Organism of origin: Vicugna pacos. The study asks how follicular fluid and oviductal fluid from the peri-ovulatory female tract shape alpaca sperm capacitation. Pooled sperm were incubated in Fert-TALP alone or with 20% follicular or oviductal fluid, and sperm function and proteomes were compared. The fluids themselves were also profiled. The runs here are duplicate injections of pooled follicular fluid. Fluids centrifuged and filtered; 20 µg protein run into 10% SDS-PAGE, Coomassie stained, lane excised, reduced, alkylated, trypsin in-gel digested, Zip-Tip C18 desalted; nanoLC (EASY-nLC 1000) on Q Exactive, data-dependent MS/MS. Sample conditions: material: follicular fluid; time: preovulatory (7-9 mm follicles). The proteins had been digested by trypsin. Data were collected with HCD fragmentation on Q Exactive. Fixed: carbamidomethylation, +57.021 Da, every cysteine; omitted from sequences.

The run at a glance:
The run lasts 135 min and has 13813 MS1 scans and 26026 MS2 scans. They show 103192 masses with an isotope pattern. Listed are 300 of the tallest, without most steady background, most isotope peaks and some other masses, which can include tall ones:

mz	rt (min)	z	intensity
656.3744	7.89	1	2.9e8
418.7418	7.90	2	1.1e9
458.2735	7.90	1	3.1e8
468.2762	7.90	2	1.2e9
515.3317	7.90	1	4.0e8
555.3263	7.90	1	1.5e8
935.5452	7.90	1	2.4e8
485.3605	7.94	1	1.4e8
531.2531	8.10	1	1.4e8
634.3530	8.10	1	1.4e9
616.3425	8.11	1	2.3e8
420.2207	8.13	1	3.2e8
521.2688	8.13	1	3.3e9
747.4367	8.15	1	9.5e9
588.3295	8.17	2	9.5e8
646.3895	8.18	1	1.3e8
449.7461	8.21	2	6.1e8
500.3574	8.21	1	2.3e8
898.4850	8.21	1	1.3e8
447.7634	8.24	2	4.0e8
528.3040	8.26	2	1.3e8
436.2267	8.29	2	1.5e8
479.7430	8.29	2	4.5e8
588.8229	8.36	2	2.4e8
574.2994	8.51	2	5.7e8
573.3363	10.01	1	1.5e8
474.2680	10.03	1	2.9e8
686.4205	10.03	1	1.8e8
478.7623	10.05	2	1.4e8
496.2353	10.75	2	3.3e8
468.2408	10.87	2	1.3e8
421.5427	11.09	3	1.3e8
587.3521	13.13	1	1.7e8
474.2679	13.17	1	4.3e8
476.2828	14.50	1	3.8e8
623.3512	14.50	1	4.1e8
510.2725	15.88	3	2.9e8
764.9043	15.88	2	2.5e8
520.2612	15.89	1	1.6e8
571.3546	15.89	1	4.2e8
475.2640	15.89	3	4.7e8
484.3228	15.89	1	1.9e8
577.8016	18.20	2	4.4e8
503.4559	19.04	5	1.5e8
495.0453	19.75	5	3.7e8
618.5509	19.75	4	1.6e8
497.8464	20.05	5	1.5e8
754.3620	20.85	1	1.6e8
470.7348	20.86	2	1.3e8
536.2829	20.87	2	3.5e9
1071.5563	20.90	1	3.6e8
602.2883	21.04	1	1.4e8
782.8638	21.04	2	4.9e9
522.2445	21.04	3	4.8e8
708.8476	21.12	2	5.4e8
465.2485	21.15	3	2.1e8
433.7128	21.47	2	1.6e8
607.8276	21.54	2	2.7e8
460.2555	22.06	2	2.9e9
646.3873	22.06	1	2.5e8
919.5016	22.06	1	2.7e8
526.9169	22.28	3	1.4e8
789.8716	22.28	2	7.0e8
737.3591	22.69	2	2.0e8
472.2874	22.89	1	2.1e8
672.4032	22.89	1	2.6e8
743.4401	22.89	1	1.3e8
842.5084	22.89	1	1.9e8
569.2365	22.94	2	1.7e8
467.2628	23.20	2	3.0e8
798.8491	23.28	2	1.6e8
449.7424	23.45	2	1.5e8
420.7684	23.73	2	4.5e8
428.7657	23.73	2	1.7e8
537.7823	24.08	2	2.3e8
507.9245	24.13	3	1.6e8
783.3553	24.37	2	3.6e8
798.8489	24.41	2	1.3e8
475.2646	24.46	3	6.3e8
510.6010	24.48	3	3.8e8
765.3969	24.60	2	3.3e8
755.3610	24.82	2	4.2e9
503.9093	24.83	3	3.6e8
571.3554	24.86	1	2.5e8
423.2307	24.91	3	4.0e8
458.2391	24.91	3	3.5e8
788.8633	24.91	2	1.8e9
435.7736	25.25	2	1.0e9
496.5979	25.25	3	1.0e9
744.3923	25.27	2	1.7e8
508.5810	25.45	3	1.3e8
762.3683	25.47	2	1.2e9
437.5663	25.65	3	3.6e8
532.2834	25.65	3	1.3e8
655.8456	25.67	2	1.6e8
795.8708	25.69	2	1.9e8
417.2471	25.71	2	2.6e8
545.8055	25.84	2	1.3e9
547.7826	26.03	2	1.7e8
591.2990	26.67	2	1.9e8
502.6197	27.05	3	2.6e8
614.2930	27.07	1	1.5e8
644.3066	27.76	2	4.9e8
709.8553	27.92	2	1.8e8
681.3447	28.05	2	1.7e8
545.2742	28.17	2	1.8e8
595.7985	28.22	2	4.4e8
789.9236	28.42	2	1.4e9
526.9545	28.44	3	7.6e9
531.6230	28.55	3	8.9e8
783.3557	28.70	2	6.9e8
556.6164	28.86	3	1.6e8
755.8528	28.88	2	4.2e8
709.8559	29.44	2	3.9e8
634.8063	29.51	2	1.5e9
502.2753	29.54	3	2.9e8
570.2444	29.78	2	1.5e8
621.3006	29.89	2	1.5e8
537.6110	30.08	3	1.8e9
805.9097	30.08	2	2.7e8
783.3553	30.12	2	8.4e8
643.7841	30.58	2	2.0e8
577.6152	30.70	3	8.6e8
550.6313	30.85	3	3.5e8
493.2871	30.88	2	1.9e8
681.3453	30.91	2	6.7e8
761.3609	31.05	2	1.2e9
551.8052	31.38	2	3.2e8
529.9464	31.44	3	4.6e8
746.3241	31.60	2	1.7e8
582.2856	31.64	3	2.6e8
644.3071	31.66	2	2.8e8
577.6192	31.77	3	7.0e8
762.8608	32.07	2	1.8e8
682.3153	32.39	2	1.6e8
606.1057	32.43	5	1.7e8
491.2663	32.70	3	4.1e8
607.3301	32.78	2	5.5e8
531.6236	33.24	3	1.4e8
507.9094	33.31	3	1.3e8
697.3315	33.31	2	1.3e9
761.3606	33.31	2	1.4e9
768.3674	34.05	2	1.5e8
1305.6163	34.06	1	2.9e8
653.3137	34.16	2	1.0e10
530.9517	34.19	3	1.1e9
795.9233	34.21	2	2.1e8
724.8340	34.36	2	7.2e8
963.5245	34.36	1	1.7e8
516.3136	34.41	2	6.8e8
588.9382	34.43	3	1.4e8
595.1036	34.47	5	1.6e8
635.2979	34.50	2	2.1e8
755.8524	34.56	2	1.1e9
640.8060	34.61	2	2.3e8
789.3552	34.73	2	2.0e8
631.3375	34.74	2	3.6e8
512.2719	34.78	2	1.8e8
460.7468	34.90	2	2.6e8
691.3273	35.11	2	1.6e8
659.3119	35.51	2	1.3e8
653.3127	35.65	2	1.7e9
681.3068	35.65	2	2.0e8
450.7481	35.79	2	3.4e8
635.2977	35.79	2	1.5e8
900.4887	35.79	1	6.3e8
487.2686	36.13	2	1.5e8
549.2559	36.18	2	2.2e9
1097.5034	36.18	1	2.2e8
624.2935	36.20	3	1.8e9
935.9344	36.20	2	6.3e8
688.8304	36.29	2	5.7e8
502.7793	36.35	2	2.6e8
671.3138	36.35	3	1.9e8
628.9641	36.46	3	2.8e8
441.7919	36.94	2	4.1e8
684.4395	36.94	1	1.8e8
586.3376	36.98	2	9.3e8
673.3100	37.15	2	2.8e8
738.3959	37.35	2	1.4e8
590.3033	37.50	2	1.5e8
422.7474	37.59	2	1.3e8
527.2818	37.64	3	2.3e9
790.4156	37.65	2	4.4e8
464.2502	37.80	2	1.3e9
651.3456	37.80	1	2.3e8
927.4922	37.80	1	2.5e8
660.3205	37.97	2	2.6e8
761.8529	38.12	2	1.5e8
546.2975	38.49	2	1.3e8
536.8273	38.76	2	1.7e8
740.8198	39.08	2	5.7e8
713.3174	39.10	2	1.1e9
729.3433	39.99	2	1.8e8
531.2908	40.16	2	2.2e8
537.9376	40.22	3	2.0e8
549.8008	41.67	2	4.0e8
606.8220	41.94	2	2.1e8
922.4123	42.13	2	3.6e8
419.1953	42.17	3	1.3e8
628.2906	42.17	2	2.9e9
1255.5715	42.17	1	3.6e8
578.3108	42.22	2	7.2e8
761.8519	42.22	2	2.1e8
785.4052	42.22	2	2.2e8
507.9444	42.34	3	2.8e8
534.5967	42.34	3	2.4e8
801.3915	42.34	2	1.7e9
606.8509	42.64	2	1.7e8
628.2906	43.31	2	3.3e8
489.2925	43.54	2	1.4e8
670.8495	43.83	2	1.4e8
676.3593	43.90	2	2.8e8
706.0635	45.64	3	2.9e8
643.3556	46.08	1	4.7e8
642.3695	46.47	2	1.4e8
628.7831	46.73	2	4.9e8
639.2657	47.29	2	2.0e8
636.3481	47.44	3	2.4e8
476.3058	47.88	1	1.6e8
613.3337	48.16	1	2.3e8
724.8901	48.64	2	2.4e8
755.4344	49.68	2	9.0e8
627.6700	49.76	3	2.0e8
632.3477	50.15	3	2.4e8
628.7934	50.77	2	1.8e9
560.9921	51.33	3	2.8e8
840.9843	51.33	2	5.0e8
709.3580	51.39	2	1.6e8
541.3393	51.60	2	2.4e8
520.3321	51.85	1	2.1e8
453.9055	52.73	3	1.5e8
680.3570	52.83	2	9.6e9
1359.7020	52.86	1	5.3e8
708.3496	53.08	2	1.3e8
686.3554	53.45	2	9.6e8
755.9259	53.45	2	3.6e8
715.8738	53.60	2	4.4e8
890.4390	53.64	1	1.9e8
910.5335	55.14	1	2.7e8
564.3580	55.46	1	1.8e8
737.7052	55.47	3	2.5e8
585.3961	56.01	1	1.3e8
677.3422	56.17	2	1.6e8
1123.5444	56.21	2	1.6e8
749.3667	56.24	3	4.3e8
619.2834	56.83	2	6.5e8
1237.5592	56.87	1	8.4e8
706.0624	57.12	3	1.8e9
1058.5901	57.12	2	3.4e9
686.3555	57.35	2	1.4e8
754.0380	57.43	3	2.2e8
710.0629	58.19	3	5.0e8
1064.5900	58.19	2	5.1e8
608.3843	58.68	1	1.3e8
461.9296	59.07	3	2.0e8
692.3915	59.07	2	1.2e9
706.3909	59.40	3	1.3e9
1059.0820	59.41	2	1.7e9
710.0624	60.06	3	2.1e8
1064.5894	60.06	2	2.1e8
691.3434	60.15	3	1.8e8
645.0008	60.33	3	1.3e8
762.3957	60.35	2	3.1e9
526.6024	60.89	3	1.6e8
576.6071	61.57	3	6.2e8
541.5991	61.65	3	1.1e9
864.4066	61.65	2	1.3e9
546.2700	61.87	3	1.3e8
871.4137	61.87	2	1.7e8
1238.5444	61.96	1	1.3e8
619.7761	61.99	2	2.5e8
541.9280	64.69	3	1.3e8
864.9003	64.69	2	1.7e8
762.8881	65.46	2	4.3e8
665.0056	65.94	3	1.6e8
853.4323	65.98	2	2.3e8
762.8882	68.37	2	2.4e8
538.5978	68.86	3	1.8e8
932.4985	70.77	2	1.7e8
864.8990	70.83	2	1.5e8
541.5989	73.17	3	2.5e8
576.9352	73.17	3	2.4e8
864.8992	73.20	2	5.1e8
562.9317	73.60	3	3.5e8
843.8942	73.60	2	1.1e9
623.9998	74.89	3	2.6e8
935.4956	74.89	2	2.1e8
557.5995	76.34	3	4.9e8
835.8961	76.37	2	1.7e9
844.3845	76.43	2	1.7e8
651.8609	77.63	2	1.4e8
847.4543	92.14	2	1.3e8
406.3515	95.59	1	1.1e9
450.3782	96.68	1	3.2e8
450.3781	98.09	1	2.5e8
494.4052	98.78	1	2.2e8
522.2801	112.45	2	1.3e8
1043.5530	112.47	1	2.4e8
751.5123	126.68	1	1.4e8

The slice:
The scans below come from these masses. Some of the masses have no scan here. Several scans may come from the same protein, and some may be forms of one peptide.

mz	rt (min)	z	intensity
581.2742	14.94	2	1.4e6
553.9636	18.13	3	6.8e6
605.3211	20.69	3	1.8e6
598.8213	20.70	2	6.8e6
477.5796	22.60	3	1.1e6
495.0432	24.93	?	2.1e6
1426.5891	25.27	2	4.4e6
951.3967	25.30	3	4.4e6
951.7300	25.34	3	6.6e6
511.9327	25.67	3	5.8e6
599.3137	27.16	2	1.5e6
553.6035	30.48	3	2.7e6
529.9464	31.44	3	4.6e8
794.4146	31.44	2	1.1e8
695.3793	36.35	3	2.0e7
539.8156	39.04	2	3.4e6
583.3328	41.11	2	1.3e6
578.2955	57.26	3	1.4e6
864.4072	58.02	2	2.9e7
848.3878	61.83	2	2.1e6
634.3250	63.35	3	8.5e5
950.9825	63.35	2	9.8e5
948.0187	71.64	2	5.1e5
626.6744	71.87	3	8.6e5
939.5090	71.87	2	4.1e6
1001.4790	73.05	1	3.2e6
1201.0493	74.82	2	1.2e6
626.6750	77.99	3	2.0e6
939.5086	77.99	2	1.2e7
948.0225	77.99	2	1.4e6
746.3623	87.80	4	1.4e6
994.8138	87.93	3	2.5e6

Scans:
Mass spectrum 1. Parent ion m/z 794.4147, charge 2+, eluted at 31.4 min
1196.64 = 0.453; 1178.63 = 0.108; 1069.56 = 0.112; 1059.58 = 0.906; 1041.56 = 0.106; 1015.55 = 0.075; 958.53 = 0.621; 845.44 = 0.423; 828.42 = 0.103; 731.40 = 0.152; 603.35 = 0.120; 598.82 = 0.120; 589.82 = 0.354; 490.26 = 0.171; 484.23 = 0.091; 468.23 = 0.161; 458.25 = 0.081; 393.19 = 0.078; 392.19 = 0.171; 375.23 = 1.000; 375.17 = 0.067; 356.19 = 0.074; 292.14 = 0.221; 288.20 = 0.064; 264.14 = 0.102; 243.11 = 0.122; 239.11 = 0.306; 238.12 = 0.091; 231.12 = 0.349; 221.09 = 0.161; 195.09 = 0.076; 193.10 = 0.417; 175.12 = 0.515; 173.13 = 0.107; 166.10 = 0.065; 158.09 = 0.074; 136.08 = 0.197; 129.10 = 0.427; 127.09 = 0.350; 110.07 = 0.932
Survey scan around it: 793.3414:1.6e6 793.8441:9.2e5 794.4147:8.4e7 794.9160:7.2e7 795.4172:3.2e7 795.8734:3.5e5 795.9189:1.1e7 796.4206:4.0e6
Fragment annotation: 175.12 = y1; 288.20 = y2; 375.23 = y3; 490.26 = y4; 603.35 = y5; 731.40 = y6; 845.44 = y7; 958.53 = y8; 1059.58 = y9; 1196.64 = y10; 598.82 = y10^2+; 221.09 = b2; 392.19 = b3; 158.09 = y1-NH3; 828.42 = y7-NH3; 1041.56 = y9-H2O; 1178.63 = y10-H2O; 589.82 = y10-H2O^2+; 375.17 = b3-NH3; 193.10 = a2; 239.11 = int(HT); 243.11 = int(NQ); 356.19 = int(LNQ); 110.07 = imm(H); 136.08 = imm(Y)
Possible peptides:
#1 GYK[Carbamyl]HTLNQIDSIR	good
#2 [Carbamyl]-GYKHTLNQIDSIR	speculative
These differ only in where the modification sits.

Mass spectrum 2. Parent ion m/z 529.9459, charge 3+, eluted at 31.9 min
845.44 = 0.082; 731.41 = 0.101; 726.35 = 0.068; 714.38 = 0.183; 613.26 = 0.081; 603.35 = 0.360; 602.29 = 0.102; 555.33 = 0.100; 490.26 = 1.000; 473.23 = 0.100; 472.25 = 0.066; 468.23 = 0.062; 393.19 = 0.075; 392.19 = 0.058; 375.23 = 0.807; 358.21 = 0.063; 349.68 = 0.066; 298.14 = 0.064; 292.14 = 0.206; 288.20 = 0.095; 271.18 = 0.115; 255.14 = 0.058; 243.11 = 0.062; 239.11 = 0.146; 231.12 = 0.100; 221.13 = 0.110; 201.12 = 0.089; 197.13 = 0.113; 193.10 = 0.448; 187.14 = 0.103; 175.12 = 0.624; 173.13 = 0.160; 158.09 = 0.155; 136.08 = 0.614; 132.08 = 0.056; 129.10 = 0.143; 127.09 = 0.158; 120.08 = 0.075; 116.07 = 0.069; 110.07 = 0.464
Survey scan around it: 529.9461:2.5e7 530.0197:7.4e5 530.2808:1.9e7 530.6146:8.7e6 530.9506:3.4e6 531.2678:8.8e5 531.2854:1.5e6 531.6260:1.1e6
Same neutral mass as scan 1, at another charge and at about the same time. Shared peaks include that scan's b3, y1, y2, y3, y4, y5, y6 and y7.
Fragment annotation: 175.12 = y1; 288.20 = y2; 375.23 = y3; 490.26 = y4; 603.35 = y5; 731.41 = y6; 845.44 = y7; 392.19 = b3; 158.09 = y1-NH3; 271.18 = y2-NH3; 358.21 = y3-NH3; 472.25 = y4-H2O; 473.23 = y4-NH3; 714.38 = y6-NH3; 726.35 = b6-NH3; 193.10 = a2; 173.13 = int(SI-CO); 201.12 = int(SI); 239.11 = int(HT); 243.11 = int(NQ); 110.07 = imm(H); 136.08 = imm(Y)
Possible peptides:
#1 GYK[Carbamyl]HTLNQIDSIR	fair
#2 [Carbamyl]-GYKHTLNQIDSIR	speculative
These differ only in where the modification sits.

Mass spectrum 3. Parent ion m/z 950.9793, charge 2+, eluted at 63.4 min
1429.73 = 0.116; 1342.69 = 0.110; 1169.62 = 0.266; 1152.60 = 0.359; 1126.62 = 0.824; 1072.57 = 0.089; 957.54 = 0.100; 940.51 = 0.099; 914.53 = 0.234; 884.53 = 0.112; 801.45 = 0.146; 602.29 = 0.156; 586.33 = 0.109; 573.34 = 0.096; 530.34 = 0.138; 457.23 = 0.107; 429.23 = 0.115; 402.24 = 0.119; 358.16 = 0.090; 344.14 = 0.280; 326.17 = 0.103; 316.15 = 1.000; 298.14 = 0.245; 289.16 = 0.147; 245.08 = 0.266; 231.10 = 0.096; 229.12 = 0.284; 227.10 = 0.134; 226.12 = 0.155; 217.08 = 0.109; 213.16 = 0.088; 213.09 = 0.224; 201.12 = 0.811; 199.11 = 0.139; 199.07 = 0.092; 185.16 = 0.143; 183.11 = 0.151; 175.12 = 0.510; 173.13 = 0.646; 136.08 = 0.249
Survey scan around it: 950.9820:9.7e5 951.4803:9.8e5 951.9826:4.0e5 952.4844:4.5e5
Fragment annotation: -
Possible peptides: unknown

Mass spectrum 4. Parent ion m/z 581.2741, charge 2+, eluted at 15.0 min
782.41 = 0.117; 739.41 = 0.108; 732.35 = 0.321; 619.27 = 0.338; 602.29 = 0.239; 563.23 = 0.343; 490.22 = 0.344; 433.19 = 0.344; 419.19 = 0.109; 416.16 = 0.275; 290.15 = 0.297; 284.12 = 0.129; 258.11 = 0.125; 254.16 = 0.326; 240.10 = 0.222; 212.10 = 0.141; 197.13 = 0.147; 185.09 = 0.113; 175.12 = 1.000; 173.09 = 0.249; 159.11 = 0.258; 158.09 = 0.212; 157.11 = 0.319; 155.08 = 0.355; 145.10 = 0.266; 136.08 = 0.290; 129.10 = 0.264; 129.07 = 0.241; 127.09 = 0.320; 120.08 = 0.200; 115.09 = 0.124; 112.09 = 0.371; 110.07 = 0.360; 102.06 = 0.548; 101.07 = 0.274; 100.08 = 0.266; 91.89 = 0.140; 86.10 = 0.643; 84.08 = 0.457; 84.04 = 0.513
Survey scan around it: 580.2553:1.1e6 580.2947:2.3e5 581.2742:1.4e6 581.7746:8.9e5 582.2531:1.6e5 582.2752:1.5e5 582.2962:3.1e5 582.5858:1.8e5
Fragment annotation: 175.12 = y1; 290.15 = y2; 419.19 = y3; 490.22 = y4; 619.27 = y5; 732.35 = y6; 173.09 = b2; 157.11 = y1-H2O; 158.09 = y1-NH3; 155.08 = b2-H2O; 284.12 = b3-H2O; 145.10 = a2; 84.04 = imm(E-H2O); 86.10 = imm(L/I); 101.07 = imm(Q); 102.06 = imm(E); 112.09 = imm(R-NH3)
Possible peptides:
#1 ATEQLEAEDR	firm

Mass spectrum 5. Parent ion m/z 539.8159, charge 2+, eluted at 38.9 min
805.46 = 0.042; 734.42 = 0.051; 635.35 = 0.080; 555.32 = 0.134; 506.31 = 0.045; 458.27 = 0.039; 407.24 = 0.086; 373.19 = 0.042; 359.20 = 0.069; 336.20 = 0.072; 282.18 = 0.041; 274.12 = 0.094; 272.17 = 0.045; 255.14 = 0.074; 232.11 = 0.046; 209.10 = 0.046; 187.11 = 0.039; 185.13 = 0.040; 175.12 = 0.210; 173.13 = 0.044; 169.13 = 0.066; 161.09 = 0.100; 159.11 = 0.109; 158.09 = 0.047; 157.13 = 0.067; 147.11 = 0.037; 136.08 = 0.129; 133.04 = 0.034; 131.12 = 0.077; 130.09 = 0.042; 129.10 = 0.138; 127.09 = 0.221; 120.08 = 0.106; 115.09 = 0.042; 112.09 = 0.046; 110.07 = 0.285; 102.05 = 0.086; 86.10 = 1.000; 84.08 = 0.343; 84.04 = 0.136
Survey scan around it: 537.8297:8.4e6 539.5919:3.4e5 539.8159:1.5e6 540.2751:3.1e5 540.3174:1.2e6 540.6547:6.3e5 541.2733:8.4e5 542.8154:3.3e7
Fragment annotation: 161.09 = y2; 336.20 = b3; 407.24 = b4; 506.31 = b5; 635.35 = b6; 734.42 = b7; 805.46 = b8; 157.13 = int(AL-CO); 185.13 = int(AL); 209.10 = int(HA); 84.04 = imm(E-H2O); 86.10 = imm(L/I); 102.05 = imm(E); 110.07 = imm(H)
Possible peptides:
#1 VVHAVEVALAA	good

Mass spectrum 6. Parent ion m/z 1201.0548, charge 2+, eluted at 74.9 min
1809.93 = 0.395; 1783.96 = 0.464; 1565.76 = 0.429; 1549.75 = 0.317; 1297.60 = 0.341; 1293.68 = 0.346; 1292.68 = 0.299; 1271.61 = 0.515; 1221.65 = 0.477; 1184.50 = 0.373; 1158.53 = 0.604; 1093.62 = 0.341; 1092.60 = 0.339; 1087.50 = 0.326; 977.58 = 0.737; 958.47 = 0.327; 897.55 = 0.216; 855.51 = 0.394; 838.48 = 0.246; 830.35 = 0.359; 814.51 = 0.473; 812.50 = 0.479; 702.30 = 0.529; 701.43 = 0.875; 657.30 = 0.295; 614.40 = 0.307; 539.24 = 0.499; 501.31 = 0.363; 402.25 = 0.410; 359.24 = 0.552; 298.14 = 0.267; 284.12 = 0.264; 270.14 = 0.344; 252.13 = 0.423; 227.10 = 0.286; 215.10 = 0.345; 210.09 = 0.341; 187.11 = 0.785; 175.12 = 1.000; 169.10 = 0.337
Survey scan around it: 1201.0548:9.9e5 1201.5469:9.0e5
Fragment annotation: -
Possible peptides: no confident match

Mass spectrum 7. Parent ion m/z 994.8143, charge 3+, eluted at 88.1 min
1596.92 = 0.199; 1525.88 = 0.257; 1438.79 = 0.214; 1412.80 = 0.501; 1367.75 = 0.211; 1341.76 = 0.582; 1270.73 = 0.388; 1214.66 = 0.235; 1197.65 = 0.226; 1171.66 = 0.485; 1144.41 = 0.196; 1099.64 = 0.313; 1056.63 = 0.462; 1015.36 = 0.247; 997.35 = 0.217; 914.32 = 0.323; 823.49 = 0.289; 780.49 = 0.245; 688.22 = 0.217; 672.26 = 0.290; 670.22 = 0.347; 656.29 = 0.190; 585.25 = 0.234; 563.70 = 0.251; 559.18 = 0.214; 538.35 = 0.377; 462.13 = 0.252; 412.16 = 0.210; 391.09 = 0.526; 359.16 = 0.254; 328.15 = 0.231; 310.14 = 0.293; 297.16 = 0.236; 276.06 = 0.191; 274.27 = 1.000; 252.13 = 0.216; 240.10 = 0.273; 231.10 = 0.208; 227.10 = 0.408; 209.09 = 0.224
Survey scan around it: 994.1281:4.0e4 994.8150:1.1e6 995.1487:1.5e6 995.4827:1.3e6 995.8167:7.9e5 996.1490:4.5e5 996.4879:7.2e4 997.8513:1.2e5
Fragment annotation: -
Possible peptides: not identified

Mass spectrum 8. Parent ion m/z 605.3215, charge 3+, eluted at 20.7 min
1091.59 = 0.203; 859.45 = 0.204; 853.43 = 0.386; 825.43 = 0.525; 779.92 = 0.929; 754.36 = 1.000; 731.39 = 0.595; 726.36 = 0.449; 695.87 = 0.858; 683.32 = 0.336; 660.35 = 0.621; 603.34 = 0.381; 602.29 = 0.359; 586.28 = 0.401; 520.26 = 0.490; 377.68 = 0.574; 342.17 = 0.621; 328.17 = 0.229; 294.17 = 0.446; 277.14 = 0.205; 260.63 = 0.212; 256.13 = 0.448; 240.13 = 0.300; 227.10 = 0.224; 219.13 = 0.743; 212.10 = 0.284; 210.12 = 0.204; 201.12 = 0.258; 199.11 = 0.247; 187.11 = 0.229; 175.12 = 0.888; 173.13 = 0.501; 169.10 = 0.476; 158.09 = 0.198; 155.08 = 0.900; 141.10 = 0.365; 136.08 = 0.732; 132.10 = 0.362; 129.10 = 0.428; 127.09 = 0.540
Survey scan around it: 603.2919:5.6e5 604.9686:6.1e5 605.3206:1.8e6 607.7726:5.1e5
Fragment annotation: 175.12 = y1; 586.28 = y5; 660.35 = y13^2+; 695.87 = y14^2+; 731.39 = y15^2+; 779.92 = y16^2+; 155.08 = b2; 256.13 = b3; 158.09 = y1-NH3; 127.09 = a2; 212.10 = int(GGP); 240.13 = int(PAA)
Possible peptides:
#1 PGTPAAGGPGPVIRPCPGR	good

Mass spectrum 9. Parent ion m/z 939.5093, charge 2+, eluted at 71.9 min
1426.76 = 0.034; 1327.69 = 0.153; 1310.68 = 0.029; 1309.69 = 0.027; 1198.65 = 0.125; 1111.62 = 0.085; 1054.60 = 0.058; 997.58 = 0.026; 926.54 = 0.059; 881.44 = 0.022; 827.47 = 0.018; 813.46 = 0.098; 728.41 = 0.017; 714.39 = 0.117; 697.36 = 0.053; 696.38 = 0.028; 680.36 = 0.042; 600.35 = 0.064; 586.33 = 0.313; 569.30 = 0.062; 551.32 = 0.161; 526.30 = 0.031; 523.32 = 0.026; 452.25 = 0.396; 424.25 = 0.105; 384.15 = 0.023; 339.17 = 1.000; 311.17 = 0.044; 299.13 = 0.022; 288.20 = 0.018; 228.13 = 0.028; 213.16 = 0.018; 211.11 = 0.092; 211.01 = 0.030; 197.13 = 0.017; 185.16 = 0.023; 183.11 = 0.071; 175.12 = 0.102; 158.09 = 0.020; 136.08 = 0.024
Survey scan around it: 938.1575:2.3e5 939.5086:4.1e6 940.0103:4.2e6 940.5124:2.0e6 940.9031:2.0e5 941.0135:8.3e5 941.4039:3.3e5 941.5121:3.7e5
Fragment annotation: 175.12 = y1; 288.20 = y2; 586.33 = y6; 714.39 = y7; 813.46 = y8; 926.54 = y9; 1198.65 = y13; 1327.69 = y14; 1426.76 = y15; 211.11 = b2; 339.17 = b3; 452.25 = b4; 551.32 = b5; 680.36 = b6; 158.09 = y1-NH3; 569.30 = y6-NH3; 696.38 = y7-H2O; 697.36 = y7-NH3; 1309.69 = y14-H2O; 183.11 = a2; 311.17 = a3; 424.25 = a4; 523.32 = a5; 185.16 = int(LV-CO); 213.16 = int(LV); 228.13 = int(VQ); 299.13 = int(PGGS); 1310.68 = y14-H2O 13C
Possible peptides:
#1 [Gln->pyro-Glu]-QVQLVETGGGLVQPGGSLR	firm

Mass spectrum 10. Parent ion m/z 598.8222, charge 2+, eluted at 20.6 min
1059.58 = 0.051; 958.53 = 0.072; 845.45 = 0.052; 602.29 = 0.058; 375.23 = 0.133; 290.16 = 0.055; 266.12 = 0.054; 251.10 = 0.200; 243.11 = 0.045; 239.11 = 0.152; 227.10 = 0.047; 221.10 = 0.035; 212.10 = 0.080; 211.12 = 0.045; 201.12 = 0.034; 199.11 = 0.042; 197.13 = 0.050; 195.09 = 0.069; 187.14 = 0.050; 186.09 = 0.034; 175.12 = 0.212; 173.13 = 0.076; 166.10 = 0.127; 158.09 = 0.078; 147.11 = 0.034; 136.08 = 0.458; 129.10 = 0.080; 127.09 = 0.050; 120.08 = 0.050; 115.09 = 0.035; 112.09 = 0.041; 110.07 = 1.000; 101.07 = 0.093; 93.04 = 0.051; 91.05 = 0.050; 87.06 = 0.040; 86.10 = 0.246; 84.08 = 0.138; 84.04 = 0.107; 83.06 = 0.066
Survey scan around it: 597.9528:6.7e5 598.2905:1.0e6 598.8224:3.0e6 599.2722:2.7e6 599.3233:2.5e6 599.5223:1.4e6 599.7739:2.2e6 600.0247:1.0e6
Compared with scan 1, this peptide measures about 391.19 Da lighter. Shared peaks include scan 1's y1, y3, y7, y8 and y9.
Fragment annotation: 175.12 = y1; 375.23 = y3; 845.45 = y7; 958.53 = y8; 1059.58 = y9; 239.11 = b2; 158.09 = y1-NH3; 221.10 = b2-H2O; 211.12 = a2; 173.13 = int(SI-CO); 201.12 = int(SI); 243.11 = int(NQ); 84.04 = imm(Q-NH3); 86.10 = imm(L/I); 87.06 = imm(N); 101.07 = imm(Q); 110.07 = imm(H); 112.09 = imm(R-NH3)
Possible peptides:
#1 HTLNQIDSIR	firm

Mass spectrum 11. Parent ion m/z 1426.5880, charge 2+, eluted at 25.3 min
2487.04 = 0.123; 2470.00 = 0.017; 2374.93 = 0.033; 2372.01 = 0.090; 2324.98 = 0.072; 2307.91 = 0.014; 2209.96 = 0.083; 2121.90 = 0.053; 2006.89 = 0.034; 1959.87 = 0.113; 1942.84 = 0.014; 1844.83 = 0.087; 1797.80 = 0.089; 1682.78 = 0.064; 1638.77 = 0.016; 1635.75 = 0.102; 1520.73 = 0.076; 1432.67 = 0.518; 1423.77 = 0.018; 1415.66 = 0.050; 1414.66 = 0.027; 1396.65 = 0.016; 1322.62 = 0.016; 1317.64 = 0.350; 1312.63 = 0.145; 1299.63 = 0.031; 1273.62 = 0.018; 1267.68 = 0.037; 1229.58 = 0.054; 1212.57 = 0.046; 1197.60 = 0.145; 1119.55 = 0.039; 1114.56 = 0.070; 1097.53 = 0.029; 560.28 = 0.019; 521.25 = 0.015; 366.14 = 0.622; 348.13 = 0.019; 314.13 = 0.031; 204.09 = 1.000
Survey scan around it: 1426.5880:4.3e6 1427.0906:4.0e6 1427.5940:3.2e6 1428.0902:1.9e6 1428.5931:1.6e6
Fragment annotation: 521.25 = y4; 1114.56 = y10; 314.13 = b3; 1097.53 = y10-NH3; 204.09 = HexNAc oxonium; 366.14 = HexHexNAc oxonium; 1229.58 = Y0; 1432.67 = Y1; 1635.75 = Y2; 1797.80 = Y3; 1959.87 = Y4; 2121.90 = Y5
Possible peptides:
#1 DPTPLAN[Glycan:HexNAc4Hex5]CSVR	good

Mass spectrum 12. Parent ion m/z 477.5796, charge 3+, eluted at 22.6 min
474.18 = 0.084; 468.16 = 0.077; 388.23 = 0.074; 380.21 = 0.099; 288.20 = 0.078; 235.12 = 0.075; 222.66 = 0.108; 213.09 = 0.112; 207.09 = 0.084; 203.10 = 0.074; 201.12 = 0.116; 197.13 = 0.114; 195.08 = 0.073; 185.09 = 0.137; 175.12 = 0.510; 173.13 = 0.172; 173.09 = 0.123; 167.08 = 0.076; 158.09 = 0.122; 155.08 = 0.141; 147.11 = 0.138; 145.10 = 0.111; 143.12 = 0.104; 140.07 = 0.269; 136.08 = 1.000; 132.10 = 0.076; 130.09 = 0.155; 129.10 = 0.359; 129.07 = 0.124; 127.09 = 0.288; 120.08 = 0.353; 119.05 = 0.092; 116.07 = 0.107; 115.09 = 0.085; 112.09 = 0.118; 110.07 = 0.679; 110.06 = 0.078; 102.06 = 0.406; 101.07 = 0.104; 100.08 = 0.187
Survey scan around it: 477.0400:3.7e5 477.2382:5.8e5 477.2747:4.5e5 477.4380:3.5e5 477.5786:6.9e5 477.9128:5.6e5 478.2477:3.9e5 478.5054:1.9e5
Fragment annotation: 175.12 = y1; 288.20 = y2; 222.66 = y3^2+; 380.21 = y6^2+; 173.09 = b2; 158.09 = y1-NH3; 155.08 = b2-H2O; 145.10 = a2; 101.07 = imm(Q); 102.06 = imm(E); 112.09 = imm(R-NH3)
Possible peptides:
#1 ATEQLEAEDRLR	good

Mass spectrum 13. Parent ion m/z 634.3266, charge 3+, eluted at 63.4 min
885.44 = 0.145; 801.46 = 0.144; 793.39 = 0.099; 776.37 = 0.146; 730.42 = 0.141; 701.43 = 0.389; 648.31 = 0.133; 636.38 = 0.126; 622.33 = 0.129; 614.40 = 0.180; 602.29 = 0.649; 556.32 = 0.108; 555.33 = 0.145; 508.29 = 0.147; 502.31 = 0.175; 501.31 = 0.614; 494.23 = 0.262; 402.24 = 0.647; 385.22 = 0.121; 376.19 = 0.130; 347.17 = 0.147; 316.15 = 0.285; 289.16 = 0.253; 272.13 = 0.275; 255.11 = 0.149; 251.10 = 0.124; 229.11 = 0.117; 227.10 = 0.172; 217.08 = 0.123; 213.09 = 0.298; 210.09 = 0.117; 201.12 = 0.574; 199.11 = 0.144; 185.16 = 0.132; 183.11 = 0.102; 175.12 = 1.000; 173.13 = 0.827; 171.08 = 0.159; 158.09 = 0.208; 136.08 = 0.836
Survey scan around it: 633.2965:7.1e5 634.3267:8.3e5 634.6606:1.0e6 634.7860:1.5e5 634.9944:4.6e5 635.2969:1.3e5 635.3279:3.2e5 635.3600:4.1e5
Fragment annotation: -
Possible peptides: no reliable match

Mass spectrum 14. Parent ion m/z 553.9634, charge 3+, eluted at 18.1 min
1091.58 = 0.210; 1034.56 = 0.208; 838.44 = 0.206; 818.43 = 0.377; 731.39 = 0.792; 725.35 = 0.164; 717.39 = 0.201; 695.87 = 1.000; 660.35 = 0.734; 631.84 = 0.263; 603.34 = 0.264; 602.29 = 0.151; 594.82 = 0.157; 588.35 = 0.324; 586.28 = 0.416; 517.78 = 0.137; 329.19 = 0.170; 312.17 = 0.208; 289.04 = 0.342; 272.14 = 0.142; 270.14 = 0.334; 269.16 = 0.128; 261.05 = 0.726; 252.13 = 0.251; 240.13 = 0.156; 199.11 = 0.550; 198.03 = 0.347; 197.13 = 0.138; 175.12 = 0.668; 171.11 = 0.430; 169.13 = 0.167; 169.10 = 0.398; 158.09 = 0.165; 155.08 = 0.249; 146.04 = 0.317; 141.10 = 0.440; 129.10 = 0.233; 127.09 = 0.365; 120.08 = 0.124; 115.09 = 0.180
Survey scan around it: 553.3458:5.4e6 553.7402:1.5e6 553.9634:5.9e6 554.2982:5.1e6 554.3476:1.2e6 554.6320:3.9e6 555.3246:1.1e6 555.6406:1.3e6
Compared with scan 8, this peptide measures about 154.07 Da lighter. Shared peaks include scan 8's y1, y5, y13^2+, y14^2+ and y15^2+.
Fragment annotation: 175.12 = y1; 329.19 = y3; 586.28 = y5; 603.34 = y11^2+; 631.84 = y12^2+; 660.35 = y13^2+; 695.87 = y14^2+; 731.39 = y15^2+; 199.11 = b2; 270.14 = b3; 158.09 = y1-NH3; 312.17 = y3-NH3; 725.35 = y6-NH3; 838.44 = y7-NH3; 1034.56 = y9-NH3; 517.78 = y9-NH3^2+; 1091.58 = y10-NH3; 594.82 = y11-NH3^2+; 252.13 = b3-H2O; 171.11 = a2; 127.09 = int(GP-CO); 141.10 = int(PA-CO); 155.08 = int(GP); 169.10 = int(PA); 169.13 = int(PV-CO); 197.13 = int(PV); 240.13 = int(PAA)
Possible peptides:
#1 TPAAGGPGPVIRPCPGR	firm

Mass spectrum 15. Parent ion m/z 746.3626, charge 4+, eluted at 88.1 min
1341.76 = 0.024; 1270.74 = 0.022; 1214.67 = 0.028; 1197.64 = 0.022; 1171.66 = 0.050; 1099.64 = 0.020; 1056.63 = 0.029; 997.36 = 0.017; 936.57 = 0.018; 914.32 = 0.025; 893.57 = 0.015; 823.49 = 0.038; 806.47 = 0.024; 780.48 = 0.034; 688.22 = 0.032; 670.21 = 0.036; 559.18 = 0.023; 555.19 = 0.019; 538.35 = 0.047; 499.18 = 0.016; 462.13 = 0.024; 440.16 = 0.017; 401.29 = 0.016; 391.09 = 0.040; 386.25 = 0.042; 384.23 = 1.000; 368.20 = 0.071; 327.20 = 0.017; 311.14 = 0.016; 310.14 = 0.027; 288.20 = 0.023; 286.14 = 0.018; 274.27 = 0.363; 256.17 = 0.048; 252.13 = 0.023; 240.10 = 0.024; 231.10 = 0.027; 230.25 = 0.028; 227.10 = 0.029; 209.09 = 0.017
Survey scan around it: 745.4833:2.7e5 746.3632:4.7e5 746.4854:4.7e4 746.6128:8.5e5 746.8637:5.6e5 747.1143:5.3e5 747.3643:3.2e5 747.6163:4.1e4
Fragment annotation: -
Possible peptides: no peptide assigned

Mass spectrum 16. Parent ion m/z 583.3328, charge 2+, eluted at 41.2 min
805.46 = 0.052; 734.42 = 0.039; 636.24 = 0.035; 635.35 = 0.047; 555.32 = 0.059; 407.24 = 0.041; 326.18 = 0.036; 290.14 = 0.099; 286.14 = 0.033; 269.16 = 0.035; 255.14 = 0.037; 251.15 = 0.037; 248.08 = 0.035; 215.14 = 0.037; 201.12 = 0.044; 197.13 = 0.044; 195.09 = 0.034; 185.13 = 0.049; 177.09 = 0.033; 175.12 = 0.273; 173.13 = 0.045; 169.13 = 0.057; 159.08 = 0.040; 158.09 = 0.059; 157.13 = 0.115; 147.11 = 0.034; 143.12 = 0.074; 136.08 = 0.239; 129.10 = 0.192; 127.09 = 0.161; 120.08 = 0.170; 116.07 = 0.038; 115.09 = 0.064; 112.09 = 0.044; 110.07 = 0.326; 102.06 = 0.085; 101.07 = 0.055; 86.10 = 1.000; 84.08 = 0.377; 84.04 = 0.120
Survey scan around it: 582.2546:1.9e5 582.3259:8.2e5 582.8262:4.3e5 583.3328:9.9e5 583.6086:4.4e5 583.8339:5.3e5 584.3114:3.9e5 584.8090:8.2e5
Compared with scan 5, the neutral mass is about 87.03 Da heavier. The peaks in common include scan 5's b4, b6, b7 and b8.
Fragment annotation: 177.09 = y2; 407.24 = b4; 635.35 = b6; 734.42 = b7; 805.46 = b8; 159.08 = y2-H2O; 84.04 = imm(E-H2O); 86.10 = imm(L/I); 102.06 = imm(E); 110.07 = imm(H)
Possible peptides:
#1 VVHAVEVALAAS	fair

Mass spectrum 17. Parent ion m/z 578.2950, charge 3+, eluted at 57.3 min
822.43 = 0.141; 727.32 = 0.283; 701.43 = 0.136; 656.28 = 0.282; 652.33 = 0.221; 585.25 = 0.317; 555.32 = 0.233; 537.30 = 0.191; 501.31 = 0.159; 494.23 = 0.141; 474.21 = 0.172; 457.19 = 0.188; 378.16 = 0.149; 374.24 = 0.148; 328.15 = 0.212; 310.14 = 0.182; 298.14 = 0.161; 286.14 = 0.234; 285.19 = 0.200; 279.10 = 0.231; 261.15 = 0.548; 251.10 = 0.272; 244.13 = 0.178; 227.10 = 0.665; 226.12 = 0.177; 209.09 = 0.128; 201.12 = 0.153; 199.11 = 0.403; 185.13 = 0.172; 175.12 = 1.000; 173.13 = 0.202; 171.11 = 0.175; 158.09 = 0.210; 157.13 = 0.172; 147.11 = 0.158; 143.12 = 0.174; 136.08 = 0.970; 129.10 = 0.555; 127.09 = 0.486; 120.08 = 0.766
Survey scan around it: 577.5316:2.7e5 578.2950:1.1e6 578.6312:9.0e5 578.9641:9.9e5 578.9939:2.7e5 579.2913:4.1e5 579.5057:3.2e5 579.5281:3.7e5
Fragment annotation: 147.11 = y1; 261.15 = y2; 374.24 = y3; 537.30 = y4; 652.33 = y5; 822.43 = y7; 227.10 = b2; 328.15 = b3; 457.19 = b4; 585.25 = b5; 656.28 = b6; 727.32 = b7; 129.10 = y1-H2O; 244.13 = y2-NH3; 209.09 = b2-H2O; 310.14 = b3-H2O; 199.11 = a2; 143.12 = int(AV-CO); 157.13 = int(AL-CO); 171.11 = int(AV); 185.13 = int(AL); 251.10 = int(DY-CO); 279.10 = int(DY); 286.14 = int(AVD); 378.16 = int(VDY); 136.08 = imm(Y)
Possible peptides:
#1 PETEQAALAAVDYINK	firm

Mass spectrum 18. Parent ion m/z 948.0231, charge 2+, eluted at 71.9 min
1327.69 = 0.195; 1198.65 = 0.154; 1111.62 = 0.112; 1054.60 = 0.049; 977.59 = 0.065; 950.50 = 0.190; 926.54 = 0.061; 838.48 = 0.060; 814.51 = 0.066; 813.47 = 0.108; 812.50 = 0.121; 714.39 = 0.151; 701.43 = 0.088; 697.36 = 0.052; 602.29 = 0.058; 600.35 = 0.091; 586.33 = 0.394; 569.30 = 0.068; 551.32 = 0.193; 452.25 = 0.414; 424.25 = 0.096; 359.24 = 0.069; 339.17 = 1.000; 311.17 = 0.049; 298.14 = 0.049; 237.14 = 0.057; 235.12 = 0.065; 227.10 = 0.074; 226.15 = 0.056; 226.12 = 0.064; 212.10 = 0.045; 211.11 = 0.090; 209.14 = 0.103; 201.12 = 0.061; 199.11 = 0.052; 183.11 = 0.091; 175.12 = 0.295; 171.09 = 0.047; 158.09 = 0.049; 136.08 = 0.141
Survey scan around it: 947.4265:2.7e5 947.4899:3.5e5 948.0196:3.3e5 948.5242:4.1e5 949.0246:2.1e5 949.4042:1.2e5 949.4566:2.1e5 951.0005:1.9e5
Relative to scan 9, this peptide measures about 17.03 Da heavier. Recurring here: scan 9's y1, y6, y7, y8, y9, y13 and y14.
Fragment annotation: 175.12 = y1; 586.33 = y6; 714.39 = y7; 813.47 = y8; 926.54 = y9; 1198.65 = y13; 1327.69 = y14; 158.09 = y1-NH3; 569.30 = y6-NH3; 697.36 = y7-NH3; 211.11 = b2-NH3; 339.17 = b3-NH3; 452.25 = b4-NH3; 551.32 = b5-NH3; 183.11 = int(SL-H2O); 201.12 = int(SL); 212.10 = int(PGG); 226.12 = int(QP)
Possible peptides:
#1 QVQLVETGGGLVQPGGSLR	good

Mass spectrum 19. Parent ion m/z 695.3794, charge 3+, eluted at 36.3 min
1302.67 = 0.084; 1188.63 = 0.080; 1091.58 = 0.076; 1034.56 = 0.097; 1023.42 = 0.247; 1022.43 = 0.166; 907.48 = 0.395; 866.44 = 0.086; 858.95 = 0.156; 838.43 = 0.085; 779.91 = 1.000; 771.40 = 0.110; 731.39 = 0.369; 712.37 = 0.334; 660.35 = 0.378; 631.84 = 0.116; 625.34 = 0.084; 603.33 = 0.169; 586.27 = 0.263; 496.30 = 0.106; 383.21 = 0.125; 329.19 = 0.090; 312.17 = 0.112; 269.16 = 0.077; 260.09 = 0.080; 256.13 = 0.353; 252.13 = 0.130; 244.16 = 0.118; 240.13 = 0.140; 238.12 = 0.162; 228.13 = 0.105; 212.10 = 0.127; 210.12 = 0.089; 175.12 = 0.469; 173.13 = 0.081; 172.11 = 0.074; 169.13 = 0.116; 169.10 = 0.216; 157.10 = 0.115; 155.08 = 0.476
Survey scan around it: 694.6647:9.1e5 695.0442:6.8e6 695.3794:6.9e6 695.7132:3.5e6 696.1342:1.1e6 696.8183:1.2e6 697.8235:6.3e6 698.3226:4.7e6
Fragment annotation: 175.12 = y1; 329.19 = y3; 586.27 = y5; 603.33 = y11^2+; 631.84 = y12^2+; 660.35 = y13^2+; 731.39 = y15^2+; 779.91 = y16^2+; 858.95 = y18^2+; 907.48 = y19^2+; 157.10 = b2; 312.17 = y3-NH3; 838.43 = y7-NH3; 1034.56 = y9-NH3; 1091.58 = y10-NH3; 1188.63 = y11-NH3; 1302.67 = y13-NH3; 771.40 = y16-NH3^2+; 155.08 = int(PG); 169.10 = int(PA); 212.10 = int(GGP); 238.12 = int(PGT-H2O); 240.13 = int(PAA); 252.13 = int(PGP); 256.13 = int(PGT)
Possible peptides:
#1 GVLPGTPAAGGPGPVIRPCPGR with an M+1 precursor	firm

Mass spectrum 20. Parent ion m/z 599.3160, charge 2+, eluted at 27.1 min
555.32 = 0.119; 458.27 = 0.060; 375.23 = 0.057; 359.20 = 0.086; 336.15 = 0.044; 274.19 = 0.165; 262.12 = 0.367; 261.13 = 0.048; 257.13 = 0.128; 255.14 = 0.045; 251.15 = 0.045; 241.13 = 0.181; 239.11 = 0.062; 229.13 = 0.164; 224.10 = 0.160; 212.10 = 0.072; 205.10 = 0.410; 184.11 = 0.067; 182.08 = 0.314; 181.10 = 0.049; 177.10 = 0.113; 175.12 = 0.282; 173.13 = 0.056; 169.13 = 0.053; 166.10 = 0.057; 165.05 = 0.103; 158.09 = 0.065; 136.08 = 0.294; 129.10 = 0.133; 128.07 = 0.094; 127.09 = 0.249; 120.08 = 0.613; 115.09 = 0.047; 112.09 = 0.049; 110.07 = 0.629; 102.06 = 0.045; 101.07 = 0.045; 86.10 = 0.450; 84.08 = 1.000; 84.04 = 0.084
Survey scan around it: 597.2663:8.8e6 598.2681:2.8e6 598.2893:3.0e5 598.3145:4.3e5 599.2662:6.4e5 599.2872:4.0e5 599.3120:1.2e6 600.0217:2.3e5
Fragment annotation: -
Possible peptides: unassigned

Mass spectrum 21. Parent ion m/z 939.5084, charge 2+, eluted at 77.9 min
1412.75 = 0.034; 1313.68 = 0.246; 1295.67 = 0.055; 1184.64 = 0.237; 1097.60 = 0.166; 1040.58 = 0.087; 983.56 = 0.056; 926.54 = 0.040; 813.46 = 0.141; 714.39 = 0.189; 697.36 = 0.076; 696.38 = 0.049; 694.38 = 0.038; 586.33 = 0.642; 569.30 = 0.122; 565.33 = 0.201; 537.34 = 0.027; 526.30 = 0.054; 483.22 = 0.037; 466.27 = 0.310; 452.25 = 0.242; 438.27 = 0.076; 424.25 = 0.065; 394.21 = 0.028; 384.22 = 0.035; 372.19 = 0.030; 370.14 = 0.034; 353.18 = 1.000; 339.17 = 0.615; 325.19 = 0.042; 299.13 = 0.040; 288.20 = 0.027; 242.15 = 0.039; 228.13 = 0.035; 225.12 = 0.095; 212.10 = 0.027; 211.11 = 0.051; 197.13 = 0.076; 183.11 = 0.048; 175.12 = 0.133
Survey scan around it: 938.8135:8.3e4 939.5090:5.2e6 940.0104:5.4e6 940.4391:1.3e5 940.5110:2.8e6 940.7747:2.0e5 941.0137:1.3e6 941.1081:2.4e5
The same precursor as scan 9, but 6 min later. Recurring here: that scan's b3, b4, y1, y2, y6, y7, y8 and y9.
Fragment annotation: 175.12 = y1; 288.20 = y2; 586.33 = y6; 714.39 = y7; 813.46 = y8; 926.54 = y9; 983.56 = y10; 1040.58 = y11; 1097.60 = y12; 211.11 = b2; 339.17 = b3; 452.25 = b4; 569.30 = y6-NH3; 696.38 = y7-H2O; 697.36 = y7-NH3; 183.11 = a2; 424.25 = a4; 212.10 = int(PGG); 228.13 = int(VQ); 242.15 = int(QL); 299.13 = int(PGGS); 325.19 = int(VQP); 438.27 = int(LVQP)
Possible peptides:
#1 [Gln->pyro-Glu]-QVQLVETGGGLVQPGGSLR	firm

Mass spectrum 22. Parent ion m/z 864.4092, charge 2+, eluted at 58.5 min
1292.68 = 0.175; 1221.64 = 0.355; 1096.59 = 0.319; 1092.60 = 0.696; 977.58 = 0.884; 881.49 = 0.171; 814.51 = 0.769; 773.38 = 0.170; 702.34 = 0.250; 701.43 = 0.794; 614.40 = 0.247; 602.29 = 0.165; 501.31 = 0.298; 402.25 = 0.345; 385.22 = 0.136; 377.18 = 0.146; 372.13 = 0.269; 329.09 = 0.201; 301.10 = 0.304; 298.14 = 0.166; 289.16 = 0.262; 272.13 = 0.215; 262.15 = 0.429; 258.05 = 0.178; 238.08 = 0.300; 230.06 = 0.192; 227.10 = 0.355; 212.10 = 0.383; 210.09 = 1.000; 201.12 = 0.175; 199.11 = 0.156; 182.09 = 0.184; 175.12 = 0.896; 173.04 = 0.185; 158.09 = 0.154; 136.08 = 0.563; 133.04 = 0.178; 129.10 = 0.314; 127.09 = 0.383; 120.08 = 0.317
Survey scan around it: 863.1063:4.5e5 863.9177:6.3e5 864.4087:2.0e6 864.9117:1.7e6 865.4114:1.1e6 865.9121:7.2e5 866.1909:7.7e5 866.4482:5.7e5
Fragment annotation: 175.12 = y1; 262.15 = y2; 377.18 = y3; 702.34 = y6; 773.38 = y7; 1096.59 = y10; 158.09 = y1-NH3; 133.04 = imm(C(cam))
Possible peptides:
#1 VCPN[Deamidated]CPLLAPLN[Deamidated]DSR	fair

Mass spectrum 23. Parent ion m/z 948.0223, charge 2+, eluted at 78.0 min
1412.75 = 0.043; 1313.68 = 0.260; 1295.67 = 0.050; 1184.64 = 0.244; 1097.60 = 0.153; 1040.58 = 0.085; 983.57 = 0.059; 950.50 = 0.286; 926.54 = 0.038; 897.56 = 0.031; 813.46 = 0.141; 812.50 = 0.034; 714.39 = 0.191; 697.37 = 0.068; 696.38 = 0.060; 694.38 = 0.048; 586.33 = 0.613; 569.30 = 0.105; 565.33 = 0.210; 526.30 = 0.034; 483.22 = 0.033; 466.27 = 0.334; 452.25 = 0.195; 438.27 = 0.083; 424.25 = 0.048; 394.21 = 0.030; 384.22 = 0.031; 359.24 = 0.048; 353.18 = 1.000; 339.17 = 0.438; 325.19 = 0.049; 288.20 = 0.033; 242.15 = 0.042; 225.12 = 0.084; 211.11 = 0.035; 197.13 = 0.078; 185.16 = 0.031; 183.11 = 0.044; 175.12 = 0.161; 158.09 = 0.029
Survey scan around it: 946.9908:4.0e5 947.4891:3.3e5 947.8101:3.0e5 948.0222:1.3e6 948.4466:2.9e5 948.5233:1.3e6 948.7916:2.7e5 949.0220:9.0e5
Same precursor as scan 18, but 6 min later. The peaks in common include scan 18's y1, y6, y7, y8 and y9.
Fragment annotation: 175.12 = y1; 288.20 = y2; 586.33 = y6; 714.39 = y7; 813.46 = y8; 926.54 = y9; 983.57 = y10; 1040.58 = y11; 1097.60 = y12; 158.09 = y1-NH3; 569.30 = y6-NH3; 696.38 = y7-H2O; 697.37 = y7-NH3; 211.11 = b2-NH3; 339.17 = b3-NH3; 452.25 = b4-NH3; 242.15 = int(QL); 325.19 = int(VQP); 438.27 = int(LVQP)
Possible peptides:
#1 QVQLVETGGGLVQPGGSLR	firm

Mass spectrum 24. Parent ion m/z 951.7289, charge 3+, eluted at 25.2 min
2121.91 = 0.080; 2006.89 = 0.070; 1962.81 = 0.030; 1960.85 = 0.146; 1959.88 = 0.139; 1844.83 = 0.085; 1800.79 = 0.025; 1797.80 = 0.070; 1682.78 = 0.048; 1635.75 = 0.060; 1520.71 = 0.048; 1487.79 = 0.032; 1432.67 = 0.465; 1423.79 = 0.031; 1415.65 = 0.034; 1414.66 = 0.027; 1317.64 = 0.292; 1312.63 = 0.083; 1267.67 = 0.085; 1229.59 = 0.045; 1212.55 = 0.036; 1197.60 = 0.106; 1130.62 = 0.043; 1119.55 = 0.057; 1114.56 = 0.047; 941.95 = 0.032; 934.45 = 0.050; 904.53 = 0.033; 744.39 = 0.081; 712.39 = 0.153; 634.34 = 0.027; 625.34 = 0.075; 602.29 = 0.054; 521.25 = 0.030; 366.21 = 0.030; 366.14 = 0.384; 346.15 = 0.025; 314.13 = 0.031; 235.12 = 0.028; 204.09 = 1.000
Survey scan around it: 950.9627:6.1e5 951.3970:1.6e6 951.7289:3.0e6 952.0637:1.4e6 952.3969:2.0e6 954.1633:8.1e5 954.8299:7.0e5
Fragment annotation: 521.25 = y4; 1114.56 = y10; 314.13 = b3; 204.09 = HexNAc oxonium; 366.14 = HexHexNAc oxonium; 1229.59 = Y0; 1432.67 = Y1; 1635.75 = Y2; 1797.80 = Y3; 1959.88 = Y4; 2121.91 = Y5
Possible peptides:
#1 DPTPLAN[Glycan:HexNAc4Hex5]CSVR with an M+1 precursor	good

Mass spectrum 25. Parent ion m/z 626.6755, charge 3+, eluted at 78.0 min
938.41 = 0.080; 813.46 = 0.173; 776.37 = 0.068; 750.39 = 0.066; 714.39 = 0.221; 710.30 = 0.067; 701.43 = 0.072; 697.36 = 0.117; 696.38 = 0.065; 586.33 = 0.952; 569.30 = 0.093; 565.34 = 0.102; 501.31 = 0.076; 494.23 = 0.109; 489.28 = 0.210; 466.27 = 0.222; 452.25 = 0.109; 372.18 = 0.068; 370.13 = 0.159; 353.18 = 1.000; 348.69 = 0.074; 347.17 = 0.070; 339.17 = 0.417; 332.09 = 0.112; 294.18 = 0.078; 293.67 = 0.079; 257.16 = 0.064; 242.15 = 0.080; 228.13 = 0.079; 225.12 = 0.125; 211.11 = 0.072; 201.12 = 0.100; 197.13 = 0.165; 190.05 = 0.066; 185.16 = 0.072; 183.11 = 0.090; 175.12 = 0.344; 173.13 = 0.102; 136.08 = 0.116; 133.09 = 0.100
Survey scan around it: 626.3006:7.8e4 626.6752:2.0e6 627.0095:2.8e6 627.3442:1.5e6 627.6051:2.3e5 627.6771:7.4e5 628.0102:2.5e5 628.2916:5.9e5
The same neutral mass as scan 9, at another charge, but 6 min later. The peaks in common include that scan's b2, b3, b4, y1, y6, y7 and y8.
Fragment annotation: 175.12 = y1; 489.28 = y5; 586.33 = y6; 293.67 = y6^2+; 714.39 = y7; 813.46 = y8; 211.11 = b2; 339.17 = b3; 452.25 = b4; 569.30 = y6-NH3; 696.38 = y7-H2O; 697.36 = y7-NH3; 348.69 = y7-H2O^2+; 183.11 = a2; 173.13 = int(SL-CO); 201.12 = int(SL); 228.13 = int(VQ); 242.15 = int(QL)
Possible peptides:
#1 [Gln->pyro-Glu]-QVQLVETGGGLVQPGGSLR	good

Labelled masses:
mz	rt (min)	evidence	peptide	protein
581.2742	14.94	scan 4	ATEQLEAEDR	AGT
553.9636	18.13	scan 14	TPAAGGPGPVIRPCPGR	AHSG
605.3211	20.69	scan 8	PGTPAAGGPGPVIRPCPGR	AHSG
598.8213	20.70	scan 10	HTLNQIDSIR	AHSG
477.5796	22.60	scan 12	ATEQLEAEDRLR	AGT
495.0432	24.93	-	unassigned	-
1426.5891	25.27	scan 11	DPTPLAN[Glycan:HexNAc4Hex5]CSVR	AHSG
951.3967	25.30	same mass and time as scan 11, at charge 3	DPTPLAN[Glycan:HexNAc4Hex5]CSVR	AHSG
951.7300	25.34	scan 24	DPTPLAN[Glycan:HexNAc4Hex5]CSVR with an M+1 precursor	AHSG
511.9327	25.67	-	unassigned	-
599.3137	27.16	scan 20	unassigned	-
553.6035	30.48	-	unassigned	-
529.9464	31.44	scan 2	GYK[Carbamyl]HTLNQIDSIR (site uncertain)	AHSG
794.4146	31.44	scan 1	GYK[Carbamyl]HTLNQIDSIR (site uncertain)	AHSG
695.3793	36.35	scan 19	GVLPGTPAAGGPGPVIRPCPGR with an M+1 precursor	AHSG
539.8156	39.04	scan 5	VVHAVEVALAA	AHSG
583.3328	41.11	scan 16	VVHAVEVALAAS (uncertain)	AHSG, if the peptide is right
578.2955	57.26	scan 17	PETEQAALAAVDYINK	AHSG
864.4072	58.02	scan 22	VCPN[Deamidated]CPLLAPLN[Deamidated]DSR (uncertain)	AHSG, if the peptide is right
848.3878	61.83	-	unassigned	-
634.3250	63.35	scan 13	unassigned	-
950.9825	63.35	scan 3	unassigned	-
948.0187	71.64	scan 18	QVQLVETGGGLVQPGGSLR	a variant or close relative of Ig-like domain-containing protein (A0ABM5DGI9)
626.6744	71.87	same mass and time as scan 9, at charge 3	[Gln->pyro-Glu]-QVQLVETGGGLVQPGGSLR	a variant or close relative of Ig-like domain-containing protein (A0ABM5DGI9)
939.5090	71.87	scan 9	[Gln->pyro-Glu]-QVQLVETGGGLVQPGGSLR	a variant or close relative of Ig-like domain-containing protein (A0ABM5DGI9)
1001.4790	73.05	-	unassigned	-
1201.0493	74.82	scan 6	unassigned	-
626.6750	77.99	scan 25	[Gln->pyro-Glu]-QVQLVETGGGLVQPGGSLR	a variant or close relative of Ig-like domain-containing protein (A0ABM5DGI9)
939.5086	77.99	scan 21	[Gln->pyro-Glu]-QVQLVETGGGLVQPGGSLR	a variant or close relative of Ig-like domain-containing protein (A0ABM5DGI9)
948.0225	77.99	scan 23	QVQLVETGGGLVQPGGSLR	a variant or close relative of Ig-like domain-containing protein (A0ABM5DGI9)
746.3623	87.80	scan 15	unassigned	-
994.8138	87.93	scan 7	unassigned	-

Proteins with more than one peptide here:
- Scans 1, 2, 5, 8, 10, 11, 14, 17, 19 and 24: 8 peptides of Alpha-2-HS-glycoprotein (AHSG, A0A6I9I3Q7). These scans cover residues 35-50, 55-67, 93-103, 160-170 and 333-354 of its 360 residues. Scans 16 and 22 may belong here too.
- Scans 4 and 12: 2 peptides of Angiotensinogen (AGT, A0ABM5E5F2). These scans cover residues 82-93 of its 477 residues.